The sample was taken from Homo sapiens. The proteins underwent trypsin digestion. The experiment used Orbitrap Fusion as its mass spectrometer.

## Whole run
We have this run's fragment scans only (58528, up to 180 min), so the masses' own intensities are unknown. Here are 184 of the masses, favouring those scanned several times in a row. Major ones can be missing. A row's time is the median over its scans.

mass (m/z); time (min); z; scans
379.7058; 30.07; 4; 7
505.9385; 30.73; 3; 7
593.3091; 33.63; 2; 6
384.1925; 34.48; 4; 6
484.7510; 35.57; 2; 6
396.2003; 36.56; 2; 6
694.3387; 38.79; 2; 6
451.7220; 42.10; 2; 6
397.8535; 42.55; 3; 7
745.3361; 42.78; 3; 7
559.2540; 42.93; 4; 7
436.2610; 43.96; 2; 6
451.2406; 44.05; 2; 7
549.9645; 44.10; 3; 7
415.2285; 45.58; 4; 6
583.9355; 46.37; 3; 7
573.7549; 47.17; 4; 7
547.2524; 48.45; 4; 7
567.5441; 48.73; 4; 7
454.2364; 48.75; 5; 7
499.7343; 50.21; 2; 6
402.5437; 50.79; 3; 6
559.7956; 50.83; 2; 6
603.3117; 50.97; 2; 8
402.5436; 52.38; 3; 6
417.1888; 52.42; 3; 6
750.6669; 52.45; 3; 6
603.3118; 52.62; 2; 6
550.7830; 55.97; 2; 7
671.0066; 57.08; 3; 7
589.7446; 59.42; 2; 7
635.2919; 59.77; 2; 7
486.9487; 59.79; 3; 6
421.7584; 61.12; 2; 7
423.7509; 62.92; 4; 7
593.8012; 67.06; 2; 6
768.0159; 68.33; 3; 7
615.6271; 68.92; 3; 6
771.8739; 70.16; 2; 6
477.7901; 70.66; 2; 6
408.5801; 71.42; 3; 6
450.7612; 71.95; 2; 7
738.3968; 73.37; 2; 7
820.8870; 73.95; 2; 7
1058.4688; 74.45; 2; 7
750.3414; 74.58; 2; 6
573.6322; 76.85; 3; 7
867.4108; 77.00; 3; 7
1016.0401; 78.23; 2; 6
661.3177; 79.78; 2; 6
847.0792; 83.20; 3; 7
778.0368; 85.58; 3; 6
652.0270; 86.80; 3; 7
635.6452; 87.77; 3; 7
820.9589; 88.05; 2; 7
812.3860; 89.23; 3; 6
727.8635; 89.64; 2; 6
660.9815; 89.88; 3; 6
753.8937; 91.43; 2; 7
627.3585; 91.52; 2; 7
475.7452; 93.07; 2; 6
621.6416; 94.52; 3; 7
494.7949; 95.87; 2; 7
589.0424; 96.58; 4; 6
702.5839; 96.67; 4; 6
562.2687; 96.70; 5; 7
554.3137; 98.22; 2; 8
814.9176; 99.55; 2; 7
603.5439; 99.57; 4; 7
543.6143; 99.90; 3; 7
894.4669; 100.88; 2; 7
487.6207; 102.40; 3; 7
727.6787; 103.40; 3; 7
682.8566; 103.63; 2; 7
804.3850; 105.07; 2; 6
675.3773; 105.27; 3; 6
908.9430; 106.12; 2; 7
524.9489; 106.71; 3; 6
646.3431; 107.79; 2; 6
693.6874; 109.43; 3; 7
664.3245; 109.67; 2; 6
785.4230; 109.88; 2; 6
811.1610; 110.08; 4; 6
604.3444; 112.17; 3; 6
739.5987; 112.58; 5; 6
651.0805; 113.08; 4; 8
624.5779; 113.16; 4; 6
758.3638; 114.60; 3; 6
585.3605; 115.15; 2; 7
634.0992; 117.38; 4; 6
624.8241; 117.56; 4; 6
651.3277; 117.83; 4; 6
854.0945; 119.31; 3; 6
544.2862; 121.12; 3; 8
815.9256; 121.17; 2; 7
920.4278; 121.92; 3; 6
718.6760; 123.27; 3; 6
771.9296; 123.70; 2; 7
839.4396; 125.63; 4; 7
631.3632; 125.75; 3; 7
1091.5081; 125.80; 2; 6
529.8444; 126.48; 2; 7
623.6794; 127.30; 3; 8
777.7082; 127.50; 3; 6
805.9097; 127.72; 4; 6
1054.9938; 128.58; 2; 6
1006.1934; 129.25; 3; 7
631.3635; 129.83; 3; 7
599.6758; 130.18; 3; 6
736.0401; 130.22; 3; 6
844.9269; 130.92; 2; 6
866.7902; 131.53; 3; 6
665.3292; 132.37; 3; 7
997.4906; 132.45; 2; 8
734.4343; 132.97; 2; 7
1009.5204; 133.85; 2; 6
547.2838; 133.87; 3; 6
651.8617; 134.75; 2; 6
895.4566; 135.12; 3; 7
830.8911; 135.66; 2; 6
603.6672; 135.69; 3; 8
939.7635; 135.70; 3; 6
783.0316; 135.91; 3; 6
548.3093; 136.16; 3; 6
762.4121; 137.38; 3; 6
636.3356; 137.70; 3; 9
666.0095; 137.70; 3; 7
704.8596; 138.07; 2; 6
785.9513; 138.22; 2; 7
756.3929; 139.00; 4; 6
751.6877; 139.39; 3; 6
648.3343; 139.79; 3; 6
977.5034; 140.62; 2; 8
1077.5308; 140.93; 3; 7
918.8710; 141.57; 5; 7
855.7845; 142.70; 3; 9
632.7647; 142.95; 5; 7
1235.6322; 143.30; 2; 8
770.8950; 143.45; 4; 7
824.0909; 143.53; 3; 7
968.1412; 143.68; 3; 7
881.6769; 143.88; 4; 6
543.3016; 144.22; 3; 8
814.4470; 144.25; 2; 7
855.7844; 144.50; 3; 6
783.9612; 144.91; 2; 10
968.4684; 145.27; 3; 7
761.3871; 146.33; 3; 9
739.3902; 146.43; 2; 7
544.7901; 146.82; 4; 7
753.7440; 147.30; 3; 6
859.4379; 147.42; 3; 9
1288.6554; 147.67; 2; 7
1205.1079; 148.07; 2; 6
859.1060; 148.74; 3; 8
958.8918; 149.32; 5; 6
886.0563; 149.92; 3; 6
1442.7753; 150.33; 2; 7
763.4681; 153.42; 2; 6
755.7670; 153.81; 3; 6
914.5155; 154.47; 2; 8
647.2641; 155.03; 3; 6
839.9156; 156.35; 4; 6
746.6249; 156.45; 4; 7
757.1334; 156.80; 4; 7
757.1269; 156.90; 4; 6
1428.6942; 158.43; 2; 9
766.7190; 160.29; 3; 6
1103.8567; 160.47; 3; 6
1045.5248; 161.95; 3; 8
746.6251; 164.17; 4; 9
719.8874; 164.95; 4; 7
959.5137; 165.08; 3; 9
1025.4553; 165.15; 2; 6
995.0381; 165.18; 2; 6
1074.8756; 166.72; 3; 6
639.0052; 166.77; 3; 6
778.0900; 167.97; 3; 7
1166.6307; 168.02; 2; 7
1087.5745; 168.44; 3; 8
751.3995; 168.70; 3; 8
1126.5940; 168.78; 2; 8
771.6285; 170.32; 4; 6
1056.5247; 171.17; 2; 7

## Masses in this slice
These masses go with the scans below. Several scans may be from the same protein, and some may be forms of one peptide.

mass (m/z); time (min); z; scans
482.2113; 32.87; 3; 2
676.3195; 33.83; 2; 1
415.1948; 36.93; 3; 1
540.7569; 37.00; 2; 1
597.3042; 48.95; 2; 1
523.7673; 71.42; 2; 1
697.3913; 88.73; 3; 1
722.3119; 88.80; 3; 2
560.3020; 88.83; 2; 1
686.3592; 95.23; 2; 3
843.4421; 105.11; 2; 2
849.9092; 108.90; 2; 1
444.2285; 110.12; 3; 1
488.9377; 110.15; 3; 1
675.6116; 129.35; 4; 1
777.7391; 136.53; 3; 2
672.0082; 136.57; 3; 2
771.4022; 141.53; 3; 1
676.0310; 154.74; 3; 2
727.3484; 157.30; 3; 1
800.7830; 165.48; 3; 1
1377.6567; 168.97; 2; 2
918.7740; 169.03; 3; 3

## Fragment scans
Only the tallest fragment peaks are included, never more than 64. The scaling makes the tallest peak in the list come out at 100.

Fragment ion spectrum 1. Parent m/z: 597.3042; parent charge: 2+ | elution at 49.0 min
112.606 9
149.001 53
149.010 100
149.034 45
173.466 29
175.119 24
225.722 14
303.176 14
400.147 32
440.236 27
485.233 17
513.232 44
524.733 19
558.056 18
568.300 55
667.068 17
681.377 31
Labelled peaks: 175.119: y1 +R, 303.176: y2 +Q, 440.236: y3 +H, 568.300: y4 +Q, 681.377: y5 +I, 400.147: b4, 513.232: b5 +L, 485.233: a5
Rank 1: [Gln->pyro-Glu]-QSSNLIQHQR
Estimated confidence: 50%
Lower-ranked matches: [Gln->pyro-Glu]-QSSNLLQHQR (prob. 50%)
Protein: Zinc finger protein 34 (ZNF34, Q8IZ26) (or a close relative)

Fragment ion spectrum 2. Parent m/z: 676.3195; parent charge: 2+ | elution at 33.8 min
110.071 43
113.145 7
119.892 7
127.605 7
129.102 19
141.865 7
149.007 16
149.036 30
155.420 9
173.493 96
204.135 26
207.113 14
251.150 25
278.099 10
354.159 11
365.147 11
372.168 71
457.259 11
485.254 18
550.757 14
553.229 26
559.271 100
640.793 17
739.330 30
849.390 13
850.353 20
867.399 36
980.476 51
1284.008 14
Labelled peaks: 204.135: y2 +GK, 365.147: y3 +C[Carboxymethyl], 553.229: y5 +ST, 739.330: y6 +K[Carboxymethyl], 867.399: y7 +Q, 980.476: y8 +L, 559.271: y9++ +H, 640.793: y10++ +Y, 372.168: b3 +AYH, 485.254: b4 +L, 129.102: y1-H2O, 849.390: y7-H2O, 850.353: y7-NH3, 550.757: y9-NH3++, 354.159: b3-H2O, 207.113: a2, 457.259: a4, 251.150: int. HL, 110.071: imm. H
Rank 1: AYHLQK[Carboxymethyl]STC[Carboxymethyl]GK
Estimated confidence: 75%
Protein: Large ribosomal subunit protein eL37 (RPL37, P61927), if the peptide is right

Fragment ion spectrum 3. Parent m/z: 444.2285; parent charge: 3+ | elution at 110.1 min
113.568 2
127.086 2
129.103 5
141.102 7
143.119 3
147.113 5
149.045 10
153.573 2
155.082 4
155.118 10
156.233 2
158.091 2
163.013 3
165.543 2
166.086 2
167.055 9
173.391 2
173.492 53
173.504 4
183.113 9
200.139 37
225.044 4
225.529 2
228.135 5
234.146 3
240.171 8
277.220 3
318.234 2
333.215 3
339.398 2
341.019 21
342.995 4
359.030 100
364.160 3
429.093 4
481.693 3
Labelled peaks: no ion series assigned
Rank 1: unknown

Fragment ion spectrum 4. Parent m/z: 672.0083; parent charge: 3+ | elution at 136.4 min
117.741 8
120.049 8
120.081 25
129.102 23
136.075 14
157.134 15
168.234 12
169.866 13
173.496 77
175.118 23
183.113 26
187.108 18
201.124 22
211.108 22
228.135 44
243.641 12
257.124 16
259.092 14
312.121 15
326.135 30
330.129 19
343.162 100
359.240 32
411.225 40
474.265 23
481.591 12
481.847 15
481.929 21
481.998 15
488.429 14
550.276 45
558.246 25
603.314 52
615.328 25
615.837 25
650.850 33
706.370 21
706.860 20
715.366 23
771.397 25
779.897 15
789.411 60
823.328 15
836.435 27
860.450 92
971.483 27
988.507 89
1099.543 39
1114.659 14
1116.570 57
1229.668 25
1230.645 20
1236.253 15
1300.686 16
Labelled peaks: 175.118: y1 +R, 359.240: y3 +LA, 474.265: y4 +D, 603.314: y5 +E, 789.411: y6 +K[Carboxymethyl], 860.450: y7 +A, 988.507: y8 +Q, 1116.570: y9 +Q, 1229.668: y10 +L, 615.328: y10++, 1300.686: y11 +A, 650.850: y11++, 715.366: y12++ +E, 779.897: y13++ +E, 836.435: y14++ +L, 228.135: b2 +LN, 343.162: b3 +D, 706.370: b12++, 771.397: y6-H2O, 971.483: y8-NH3, 1099.543: y9-NH3, 550.276: y9-NH3++, 706.860: y12-NH3++, 211.108: b2-NH3, 326.135: b3-NH3, 257.124: int. QQ, 259.092: int. EE, 312.121: int. EEA-H2O, 330.129: int. EEA
Rank 1: LNDLEEALQQAK[Carboxymethyl]EDLAR
Estimated confidence: 75%
Protein: Keratin, type II cytoskeletal 2 epidermal (KRT2, P35908) (or a close relative), a common contaminant, if the peptide is right

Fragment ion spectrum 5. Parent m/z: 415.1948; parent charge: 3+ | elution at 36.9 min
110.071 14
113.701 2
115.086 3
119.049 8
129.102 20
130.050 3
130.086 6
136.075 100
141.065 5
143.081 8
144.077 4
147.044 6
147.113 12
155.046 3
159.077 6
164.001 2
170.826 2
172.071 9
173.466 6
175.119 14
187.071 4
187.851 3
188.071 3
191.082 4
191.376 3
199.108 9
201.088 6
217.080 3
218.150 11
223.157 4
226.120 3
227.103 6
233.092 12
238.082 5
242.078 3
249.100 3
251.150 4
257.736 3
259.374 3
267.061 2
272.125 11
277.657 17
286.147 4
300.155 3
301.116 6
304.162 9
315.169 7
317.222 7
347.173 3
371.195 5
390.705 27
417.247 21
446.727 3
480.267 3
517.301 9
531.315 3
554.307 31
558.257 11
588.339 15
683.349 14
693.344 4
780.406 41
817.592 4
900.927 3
Labelled peaks: 175.119: y1 +R, 304.162: y2 +E, 417.247: y3 +I, 554.307: y4 +H, 277.657: y4++, 683.349: y5 +E, 780.406: y6 +P, 390.705: y6++, 144.077: int. NG-CO, 172.071: int. NG, 199.108: int. EP-CO, 223.157: int. HI-CO, 227.103: int. EP, 251.150: int. HI, 301.116: int. NGE, 110.071: imm. H, 136.075: imm. Y
Rank 1: YNGEPEHIER
Estimated confidence: 99%
Protein: Delta(14)-sterol reductase LBR (LBR, Q14739)
Likely also present: ADKNEVAAEVAK, charge 3, m/z 415.55; its peaks: 147.113: y1, 187.071: b2, 218.150: y2, 315.169: b3, 317.222: y3, 517.301: y5, 558.257: b5, 588.339: y6

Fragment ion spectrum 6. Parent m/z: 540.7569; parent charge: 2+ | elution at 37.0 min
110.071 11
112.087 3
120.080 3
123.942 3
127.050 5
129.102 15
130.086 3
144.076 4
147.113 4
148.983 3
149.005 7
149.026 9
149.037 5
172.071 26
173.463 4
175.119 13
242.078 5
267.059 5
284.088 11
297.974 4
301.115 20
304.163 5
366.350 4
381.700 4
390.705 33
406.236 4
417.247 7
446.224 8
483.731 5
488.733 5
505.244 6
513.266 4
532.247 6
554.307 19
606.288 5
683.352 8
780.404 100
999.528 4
Against scan 5, the neutral mass is about 163.06 Da lighter. Recurring here: that scan's y1, y2, y3, y4, y5, y6 and y6++.
Labelled peaks: 175.119: y1 +R, 304.163: y2 +E, 417.247: y3 +I, 554.307: y4 +H, 683.352: y5 +E, 780.404: y6 +P, 390.705: y6++, 483.731: y8++ +GE, 172.071: b2 +NG, 301.115: b3 +E, 381.700: y6-H2O++, 446.224: y7-H2O++, 284.088: b3-NH3, 144.076: a2, 532.247: parent-NH3++, 606.288: int. PEHIE, 110.071: imm. H, 112.087: imm. R-NH3
Rank 1: NGEPEHIER
Estimated confidence: 99%
Protein: Delta(14)-sterol reductase LBR (LBR, Q14739)

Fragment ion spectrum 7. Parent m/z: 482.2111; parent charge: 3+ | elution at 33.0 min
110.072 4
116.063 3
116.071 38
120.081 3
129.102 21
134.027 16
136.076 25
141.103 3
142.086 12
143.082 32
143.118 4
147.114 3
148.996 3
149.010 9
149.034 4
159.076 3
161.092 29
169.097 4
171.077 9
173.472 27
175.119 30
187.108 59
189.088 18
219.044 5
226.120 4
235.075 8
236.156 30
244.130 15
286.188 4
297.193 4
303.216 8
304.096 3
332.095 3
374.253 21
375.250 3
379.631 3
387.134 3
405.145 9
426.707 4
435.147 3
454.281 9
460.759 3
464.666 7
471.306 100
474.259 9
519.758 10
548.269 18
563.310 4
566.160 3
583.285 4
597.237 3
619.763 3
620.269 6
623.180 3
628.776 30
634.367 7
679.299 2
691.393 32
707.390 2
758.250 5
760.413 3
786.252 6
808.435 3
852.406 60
Labelled peaks: 175.119: y1 +R, 303.216: y2 +K, 374.253: y3 +A, 471.306: y4 +P, 236.156: y4++, 634.367: y5 +Y, 691.393: y6 +G, 852.406: y7 +C[Carboxymethyl], 426.707: y7++, 519.758: y8++ +K[Carboxymethyl], 548.269: y9++ +G, 628.776: y10++ +C[Carboxymethyl], 679.299: y11++ +T, 189.088: b2 +ST, 286.188: y2-NH3, 454.281: y4-NH3, 620.269: y10-NH3++, 171.077: b2-H2O, 332.095: b3-H2O, 161.092: a2, 141.103: int. PA-CO, 169.097: int. PA, 219.044: int. C[Carboxymethyl]G, 244.130: int. GK[Carboxymethyl], 297.193: int. PAK, 405.145: int. C[Carboxymethyl]GK[Carboxymethyl], 566.160: int. C[Carboxymethyl]GK[Carboxymethyl]C[Carboxymethyl], 136.076: imm. Y
Rank 1: STC[Carboxymethyl]GK[Carboxymethyl]C[Carboxymethyl]GYPAKR
Estimated confidence: 75%
Protein: Large ribosomal subunit protein eL37 (RPL37, P61927), if the peptide is right

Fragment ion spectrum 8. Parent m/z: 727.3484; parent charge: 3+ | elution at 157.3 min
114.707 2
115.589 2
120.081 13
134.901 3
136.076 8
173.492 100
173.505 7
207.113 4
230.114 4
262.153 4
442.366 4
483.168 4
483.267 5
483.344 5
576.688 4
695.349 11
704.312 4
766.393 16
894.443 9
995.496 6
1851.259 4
Labelled peaks: 262.153: y2 +SR, 695.349: y6, 766.393: y7 +A, 894.443: y8 +Q, 995.496: y9 +T, 207.113: a2, 120.081: imm. F, 136.076: imm. Y
Rank 1: YAEDIFGELFTQANTFASR
Estimated confidence: 90%
Protein: Actin-binding protein WASF2 (WASF2, Q9Y6W5)

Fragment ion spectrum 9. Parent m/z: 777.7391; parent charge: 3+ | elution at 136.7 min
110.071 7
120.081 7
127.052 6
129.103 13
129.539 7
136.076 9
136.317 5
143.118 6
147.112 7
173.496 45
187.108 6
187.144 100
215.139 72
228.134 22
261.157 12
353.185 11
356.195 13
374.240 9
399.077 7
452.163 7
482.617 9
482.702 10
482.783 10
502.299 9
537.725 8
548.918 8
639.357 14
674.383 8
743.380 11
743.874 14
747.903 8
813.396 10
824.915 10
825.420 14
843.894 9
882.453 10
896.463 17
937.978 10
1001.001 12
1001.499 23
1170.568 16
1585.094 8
Labelled peaks: 147.112: y1 +K, 261.157: y2 +N, 374.240: y3 +L, 502.299: y4 +Q, 639.357: y5 +H, 896.463: y7 +EQ, 1170.568: y9 +C[Carboxymethyl]I, 743.380: y12++ +TTL, 824.915: y13++ +Y, 215.139: b2 +TL, 129.103: y1-H2O, 1001.001: y16-NH3++, 187.144: a2, 228.134: int. VQ, 356.195: int. VQQ, 110.071: imm. H, 136.076: imm. Y, 743.874: y12++ iso1, 825.420: y13++ iso1, 1001.499: y16-NH3++ iso1
Rank 1: TLVQQLYTTLC[Carboxymethyl]IEQHQLNK
Estimated confidence: 99%
Protein: Calcium uniporter protein, mitochondrial (MCU, Q8NE86)

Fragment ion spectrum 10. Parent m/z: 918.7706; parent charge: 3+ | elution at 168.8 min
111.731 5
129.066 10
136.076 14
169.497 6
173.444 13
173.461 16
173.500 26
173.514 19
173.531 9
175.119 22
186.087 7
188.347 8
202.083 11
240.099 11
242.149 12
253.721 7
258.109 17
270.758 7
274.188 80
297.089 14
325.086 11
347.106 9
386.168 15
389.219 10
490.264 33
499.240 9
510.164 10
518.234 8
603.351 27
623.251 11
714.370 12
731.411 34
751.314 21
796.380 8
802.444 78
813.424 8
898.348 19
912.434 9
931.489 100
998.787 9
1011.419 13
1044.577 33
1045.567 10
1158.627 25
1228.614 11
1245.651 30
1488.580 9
Labelled peaks: 175.119: y1 +R, 274.188: y2 +V, 389.219: y3 +D, 490.264: y4 +T, 603.351: y5 +I, 731.411: y6 +Q, 802.444: y7 +A, 931.489: y8 +E, 1044.577: y9 +L, 1158.627: y10 +N, 1245.651: y11 +S, 325.086: b2 +YC[Carboxymethyl], 510.164: b4 +GQ, 623.251: b5 +L, 751.314: b6 +Q, 898.348: b7 +M[Oxidation], 1011.419: b8 +I, 714.370: y6-NH3, 1228.614: y11-NH3, 297.089: a2, 186.087: int. GQ, 202.083: int. SN, 240.099: int. QE-H2O, 242.149: int. QL, 258.109: int. QE, 347.106: int. C[Carboxymethyl]GQ, 386.168: int. QEQ, 518.234: int. M[Oxidation]IQE, 136.076: imm. Y
Rank 1: YC[Carboxymethyl]GQLQM[Oxidation]IQEQISNLEAQITDVR
Estimated confidence: 99%
Protein: Keratin, type I cytoskeletal 9 (KRT9, P35527) (or a close relative), a common contaminant

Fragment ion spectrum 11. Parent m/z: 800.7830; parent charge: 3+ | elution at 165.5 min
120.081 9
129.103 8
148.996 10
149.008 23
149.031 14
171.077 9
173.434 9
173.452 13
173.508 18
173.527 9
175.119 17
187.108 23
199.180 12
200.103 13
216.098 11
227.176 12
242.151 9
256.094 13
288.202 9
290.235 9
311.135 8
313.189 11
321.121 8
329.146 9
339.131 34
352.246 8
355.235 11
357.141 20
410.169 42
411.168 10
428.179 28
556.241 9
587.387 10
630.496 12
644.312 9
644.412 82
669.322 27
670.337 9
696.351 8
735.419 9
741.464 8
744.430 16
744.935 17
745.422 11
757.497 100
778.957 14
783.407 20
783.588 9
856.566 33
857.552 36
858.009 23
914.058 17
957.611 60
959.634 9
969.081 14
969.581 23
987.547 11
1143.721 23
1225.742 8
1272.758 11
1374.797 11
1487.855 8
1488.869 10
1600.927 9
Labelled peaks: 175.119: y1 +R, 288.202: y2 +L, 587.387: y5 +SVL, 644.412: y6 +G, 757.497: y7 +I, 856.566: y8 +V, 957.611: y9 +T, 1143.721: y10 +K[Carboxymethyl], 1272.758: y11 +E, 1487.855: y13 +NT, 744.430: y13++, 1600.927: y14 +I, 914.058: y16++ +LI, 735.419: y13-H2O++, 969.081: y17-H2O++, 969.581: y17-NH3++, 256.094: b3-H2O, 357.141: b4-H2O, 428.179: b5-H2O, 556.241: b6-H2O, 669.322: b7-H2O, 783.407: b8-NH3, 187.108: int. SV, 199.180: int. LI-CO, 200.103: int. AQ, 216.098: int. NT, 227.176: int. LI, 242.151: int. QL, 313.189: int. AQL, 355.235: int. QLI, 744.935: y13++ iso1, 1488.869: y13 iso1
Rank 1: EGSTAQLIINTEK[Carboxymethyl]TVIGSVLLR
Estimated confidence: 75%
Protein: AP-3 complex subunit beta-1 (AP3B1, O00203), if the peptide is right

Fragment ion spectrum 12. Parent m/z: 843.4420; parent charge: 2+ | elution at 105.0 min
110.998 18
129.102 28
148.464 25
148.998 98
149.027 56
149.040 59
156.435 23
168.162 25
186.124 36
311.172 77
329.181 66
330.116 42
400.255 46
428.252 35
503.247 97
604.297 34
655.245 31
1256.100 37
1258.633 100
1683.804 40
Labelled peaks: 503.247: y5, 604.297: y6 +T, 1258.633: y12, 329.181: b3 +LTN, 428.252: b4 +V, 129.102: y1-H2O, 311.172: b3-H2O, 400.255: a4
Rank 1: LTNVPAC[Carboxymethyl]VLITPGDSK
Estimated confidence: 90%
Protein: Proline-rich protein 11 (PRR11, Q96HE9)

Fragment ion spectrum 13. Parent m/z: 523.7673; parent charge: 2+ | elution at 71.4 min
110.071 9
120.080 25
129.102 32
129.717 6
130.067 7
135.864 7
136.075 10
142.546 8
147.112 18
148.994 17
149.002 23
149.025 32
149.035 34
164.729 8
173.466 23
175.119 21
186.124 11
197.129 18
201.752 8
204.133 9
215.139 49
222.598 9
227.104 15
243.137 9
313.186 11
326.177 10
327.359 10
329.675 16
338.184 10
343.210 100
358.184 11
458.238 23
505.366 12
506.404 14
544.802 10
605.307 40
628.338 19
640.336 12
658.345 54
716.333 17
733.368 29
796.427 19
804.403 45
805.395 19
Labelled peaks: 175.119: y1 +R, 343.210: y3 +PA, 458.238: y4 +D, 605.307: y5 +F, 733.368: y6 +Q, 804.403: y7 +A, 243.137: b2 +EL, 716.333: y6-NH3, 358.184: y6-H2O++, 215.139: a2, 313.186: int. LAQ, 120.080: imm. F
Rank 1: ELAQFDPAR
Estimated confidence: 99%
Protein: Immunoglobulin-like domain-containing receptor 2 (ILDR2, Q71H61)

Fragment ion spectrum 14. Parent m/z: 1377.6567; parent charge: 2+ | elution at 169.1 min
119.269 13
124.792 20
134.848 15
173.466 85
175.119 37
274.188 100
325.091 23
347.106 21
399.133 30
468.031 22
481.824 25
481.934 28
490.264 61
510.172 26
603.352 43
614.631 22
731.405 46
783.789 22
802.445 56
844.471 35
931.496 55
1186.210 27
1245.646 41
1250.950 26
Same neutral mass as scan 10, at another charge and at about the same time. Shared peaks include scan 10's y1, y2, y4, y5, y6, y7, y8 and y11.
Labelled peaks: 175.119: y1 +R, 274.188: y2 +V, 490.264: y4 +TD, 603.352: y5 +I, 731.405: y6 +Q, 802.445: y7 +A, 931.496: y8 +E, 1245.646: y11 +SNL, 325.091: b2 +YC[Carboxymethyl], 510.172: b4 +GQ, 347.106: int. C[Carboxymethyl]GQ
Rank 1: YC[Carboxymethyl]GQLQM[Oxidation]IQEQISNLEAQITDVR
Estimated confidence: 90%
Protein: Keratin, type I cytoskeletal 9 (KRT9, P35527) (or a close relative), a common contaminant

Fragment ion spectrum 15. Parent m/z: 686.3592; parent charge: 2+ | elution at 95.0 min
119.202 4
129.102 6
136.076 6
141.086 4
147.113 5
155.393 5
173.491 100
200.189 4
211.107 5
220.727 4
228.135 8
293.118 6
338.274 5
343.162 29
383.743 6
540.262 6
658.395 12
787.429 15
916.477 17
Labelled peaks: 147.113: y1 +K, 658.395: y6, 787.429: y7 +E, 916.477: y8 +E, 228.135: b2 +LN, 343.162: b3 +D, 129.102: y1-H2O, 211.107: b2-NH3
Rank 1: LNDLEEALQQAK
Estimated confidence: 99%
Protein: Keratin, type II cytoskeletal 2 epidermal (KRT2, P35908) (or a close relative), a common contaminant

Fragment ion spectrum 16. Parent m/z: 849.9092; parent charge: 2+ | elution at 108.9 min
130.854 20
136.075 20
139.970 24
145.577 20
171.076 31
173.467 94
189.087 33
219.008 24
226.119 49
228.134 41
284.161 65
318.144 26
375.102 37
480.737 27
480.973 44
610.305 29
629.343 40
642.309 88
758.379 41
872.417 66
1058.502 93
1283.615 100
Labelled peaks: 629.343: y5, 758.379: y6 +E, 872.417: y7 +N, 1058.502: y8 +W, 1283.615: y10 +PQ, 642.309: y10++, 189.087: b2 +ST, 171.076: b2-H2O, 284.161: b3-H2O, 226.119: int. PQ, 228.134: int. LN
Rank 1: STLNPQWNESFTFK
Estimated confidence: 90%
Protein: Protein kinase C alpha type (PRKCA, P17252)

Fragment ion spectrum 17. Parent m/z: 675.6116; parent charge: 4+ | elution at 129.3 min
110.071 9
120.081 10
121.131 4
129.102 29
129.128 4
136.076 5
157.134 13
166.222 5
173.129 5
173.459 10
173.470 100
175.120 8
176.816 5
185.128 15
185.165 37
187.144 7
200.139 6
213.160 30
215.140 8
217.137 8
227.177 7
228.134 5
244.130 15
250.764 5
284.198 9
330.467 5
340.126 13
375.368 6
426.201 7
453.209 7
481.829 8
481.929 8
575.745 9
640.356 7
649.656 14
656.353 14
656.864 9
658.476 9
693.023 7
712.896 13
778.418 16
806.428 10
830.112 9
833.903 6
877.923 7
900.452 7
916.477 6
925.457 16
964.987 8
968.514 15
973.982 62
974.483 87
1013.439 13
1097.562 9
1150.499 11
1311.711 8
Labelled peaks: 175.120: y1 +R, 1013.439: y8, 1150.499: y9 +H, 925.457: y15++, 973.982: y16++ +P, 649.656: y16+++, 213.160: b2 +VL, 284.198: b3 +A, 185.165: a2, 110.071: imm. H, 120.081: imm. F, 974.483: y16++ iso1
Rank 1: VLALLDKPPFLTQLHSC[Carboxymethyl]FQTVDR
Estimated confidence: 90%
Protein: Protein kinase C alpha type (PRKCA, P17252)

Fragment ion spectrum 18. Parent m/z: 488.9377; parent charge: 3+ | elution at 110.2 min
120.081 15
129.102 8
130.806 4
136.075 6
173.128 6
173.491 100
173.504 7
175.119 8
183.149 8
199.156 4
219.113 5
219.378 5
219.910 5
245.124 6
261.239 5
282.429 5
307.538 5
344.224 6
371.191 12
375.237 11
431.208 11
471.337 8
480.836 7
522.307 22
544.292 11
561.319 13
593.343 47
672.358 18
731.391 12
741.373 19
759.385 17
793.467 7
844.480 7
Labelled peaks: 175.119: y1 +R, 375.237: y3 +IS, 522.307: y4 +F, 593.343: y5 +A, 793.467: y7 +SI, 431.208: b3 +RLC[Carboxymethyl], 544.292: b4 +L, 672.358: b5 +Q, 759.385: b6 +S, 245.124: y2-NH3, 741.373: b6-H2O, 371.191: b6-H2O++, 731.391: a6, 219.113: int. AF, 120.081: imm. F
Rank 1: RLC[Carboxymethyl]LQSIAFISR
Estimated confidence: 99%
Protein: Transmembrane protein 33 (TMEM33, P57088)

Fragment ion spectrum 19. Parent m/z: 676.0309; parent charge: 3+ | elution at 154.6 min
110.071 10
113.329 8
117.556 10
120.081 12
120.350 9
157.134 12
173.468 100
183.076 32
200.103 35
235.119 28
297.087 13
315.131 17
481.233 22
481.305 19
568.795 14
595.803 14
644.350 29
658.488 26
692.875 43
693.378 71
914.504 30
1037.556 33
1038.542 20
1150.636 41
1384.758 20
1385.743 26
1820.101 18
Labelled peaks: 1037.556: y9, 1150.636: y10 +L, 644.350: y11++ +H, 1384.758: y12 +P, 692.875: y12++, 200.103: b2 +AQ, 315.131: b3 +D, 183.076: b2-NH3, 110.071: imm. H, 120.081: imm. F, 693.378: y12++ iso1
Rank 1: AQDITLPHLC[Carboxymethyl]SVLLAFAR
Estimated confidence: 90%
Protein: FAST kinase domain-containing protein 4 (TBRG4, Q969Z0)

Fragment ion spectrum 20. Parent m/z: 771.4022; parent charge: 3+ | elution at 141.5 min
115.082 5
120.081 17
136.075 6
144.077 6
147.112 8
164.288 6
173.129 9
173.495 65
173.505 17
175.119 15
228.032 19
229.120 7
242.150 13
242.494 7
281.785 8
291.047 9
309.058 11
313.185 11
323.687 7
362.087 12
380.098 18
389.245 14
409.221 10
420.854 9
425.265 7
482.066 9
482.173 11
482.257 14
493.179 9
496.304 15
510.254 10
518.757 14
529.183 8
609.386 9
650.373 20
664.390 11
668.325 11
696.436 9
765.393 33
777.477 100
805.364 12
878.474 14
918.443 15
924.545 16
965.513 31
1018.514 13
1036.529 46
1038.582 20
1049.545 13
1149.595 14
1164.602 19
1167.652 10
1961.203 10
Labelled peaks: 175.119: y1 +R, 425.265: y3 +IH, 496.304: y4 +A, 609.386: y5 +I, 777.477: y7 +PA, 389.245: y7++, 924.545: y8 +F, 1038.582: y9 +N, 309.058: b2 +C[Carboxymethyl]M[Oxidation], 380.098: b3 +A, 493.179: b4 +L, 805.364: b7 +AQL, 918.443: b8 +L, 291.047: b2-H2O, 362.087: b3-H2O, 765.393: parent-H2O+++, 229.120: int. VE, 242.150: int. QL, 120.081: imm. F
Rank 1: C[Carboxymethyl]M[Oxidation]ALAQLLVEQNFPAIAIHR
Estimated confidence: 99%
Protein: ATP-dependent RNA helicase DDX39A (DDX39A, O00148)
Likely also present: QSVHIVENEIQASIDQIFSR, charge 3, m/z 771.73; its peaks: 409.221: y3, 878.474: y7, 965.513: y8, 1149.595: b10, 1164.602: y10

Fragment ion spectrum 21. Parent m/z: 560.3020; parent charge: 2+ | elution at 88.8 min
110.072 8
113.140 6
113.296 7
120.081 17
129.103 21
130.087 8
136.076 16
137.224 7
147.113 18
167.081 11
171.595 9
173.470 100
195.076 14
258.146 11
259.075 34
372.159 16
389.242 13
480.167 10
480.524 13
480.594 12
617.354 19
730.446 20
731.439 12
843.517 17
Labelled peaks: 147.113: y1 +K, 389.242: y3 +IE, 617.354: y5 +EV, 730.446: y6 +I, 843.517: y7 +L, 129.103: y1-H2O, 130.087: y1-NH3, 258.146: y2-H2O, 259.075: b2-H2O, 372.159: b3-H2O
Rank 1: EM[Oxidation]LIEVIEK
Estimated confidence: 99%
Protein: AP-3 complex subunit beta-1 (AP3B1, O00203)

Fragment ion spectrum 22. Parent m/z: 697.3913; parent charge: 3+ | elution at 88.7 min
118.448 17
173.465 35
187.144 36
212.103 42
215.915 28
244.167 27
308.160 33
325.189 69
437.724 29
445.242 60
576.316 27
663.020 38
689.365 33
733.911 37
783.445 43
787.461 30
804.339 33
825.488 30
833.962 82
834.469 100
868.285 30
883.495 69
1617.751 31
Labelled peaks: 445.242: y4, 787.461: y7 +TLK, 733.911: y13++, 783.445: y14++ +V, 833.962: y15++ +T, 883.495: y16++ +V, 212.103: b2 +NP, 325.189: b3 +L, 308.160: b3-NH3, 834.469: y15++ iso1
Rank 1: NPLVTVSDLQHVTLKPNSK
Estimated confidence: 90%
Protein: Proline-rich protein 11 (PRR11, Q96HE9)

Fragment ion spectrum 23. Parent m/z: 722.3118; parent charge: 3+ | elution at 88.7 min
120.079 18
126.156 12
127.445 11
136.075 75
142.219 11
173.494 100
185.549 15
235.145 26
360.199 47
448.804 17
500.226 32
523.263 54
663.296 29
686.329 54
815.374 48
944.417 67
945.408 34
Labelled peaks: 360.199: y3 +GQR, 523.263: y4 +Y, 686.329: y5 +Y, 815.374: y6 +E, 944.417: y7 +E, 500.226: b5, 663.296: b6 +Y, 120.079: imm. F, 136.075: imm. Y
Rank 1: AHSGFYQDDSLEEYYGQR
Estimated confidence: 90%
Protein: Immunoglobulin-like domain-containing receptor 2 (ILDR2, Q71H61)

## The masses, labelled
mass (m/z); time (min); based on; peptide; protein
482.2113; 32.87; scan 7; STC[Carboxymethyl]GK[Carboxymethyl]C[Carboxymethyl]GYPAKR (uncertain); RPL37, if the peptide is right
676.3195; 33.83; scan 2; AYHLQK[Carboxymethyl]STC[Carboxymethyl]GK (uncertain); RPL37, if the peptide is right
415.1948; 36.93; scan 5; YNGEPEHIER; LBR
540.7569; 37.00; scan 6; NGEPEHIER; LBR
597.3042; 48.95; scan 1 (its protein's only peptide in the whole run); [Gln->pyro-Glu]-QSSNLIQHQR (I or L uncertain); ZNF34 (or a close relative) (rests on one peptide)
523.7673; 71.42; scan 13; ELAQFDPAR; ILDR2
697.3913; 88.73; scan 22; NPLVTVSDLQHVTLKPNSK; PRR11
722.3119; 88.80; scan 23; AHSGFYQDDSLEEYYGQR; ILDR2
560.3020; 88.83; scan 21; EM[Oxidation]LIEVIEK; AP3B1
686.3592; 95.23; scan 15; LNDLEEALQQAK; KRT2 (or a close relative), a contaminant
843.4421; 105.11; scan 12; LTNVPAC[Carboxymethyl]VLITPGDSK; PRR11
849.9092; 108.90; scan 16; STLNPQWNESFTFK; PRKCA
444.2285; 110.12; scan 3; unassigned; -
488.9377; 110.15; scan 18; RLC[Carboxymethyl]LQSIAFISR; TMEM33
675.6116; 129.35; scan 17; VLALLDKPPFLTQLHSC[Carboxymethyl]FQTVDR; PRKCA
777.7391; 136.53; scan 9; TLVQQLYTTLC[Carboxymethyl]IEQHQLNK; MCU
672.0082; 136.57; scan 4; LNDLEEALQQAK[Carboxymethyl]EDLAR (uncertain); KRT2 (or a close relative), a contaminant, if the peptide is right
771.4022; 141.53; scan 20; C[Carboxymethyl]M[Oxidation]ALAQLLVEQNFPAIAIHR; DDX39A
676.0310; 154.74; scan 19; AQDITLPHLC[Carboxymethyl]SVLLAFAR; TBRG4
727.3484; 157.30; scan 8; YAEDIFGELFTQANTFASR; WASF2
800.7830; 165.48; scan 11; EGSTAQLIINTEK[Carboxymethyl]TVIGSVLLR (uncertain); AP3B1, if the peptide is right
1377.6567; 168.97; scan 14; YC[Carboxymethyl]GQLQM[Oxidation]IQEQISNLEAQITDVR; KRT9 (or a close relative), a contaminant
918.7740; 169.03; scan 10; YC[Carboxymethyl]GQLQM[Oxidation]IQEQISNLEAQITDVR; KRT9 (or a close relative), a contaminant

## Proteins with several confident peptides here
- Scans 5 and 6: 2 peptides of Delta(14)-sterol reductase LBR (LBR, Q14739). These scans cover residues 132-141 of its 615 residues.
- Scans 12 and 22: 2 peptides of Proline-rich protein 11 (PRR11, Q96HE9). These scans cover residues 155-170 and 257-275 of its 360 residues.
- Scans 13 and 23: 2 peptides of Immunoglobulin-like domain-containing receptor 2 (ILDR2, Q71H61). These scans cover residues 318-326 and 464-481 of its 639 residues.
- Scans 16 and 17: 2 peptides of Protein kinase C alpha type (PRKCA, P17252). These scans cover residues 217-230 and 390-412 of its 672 residues.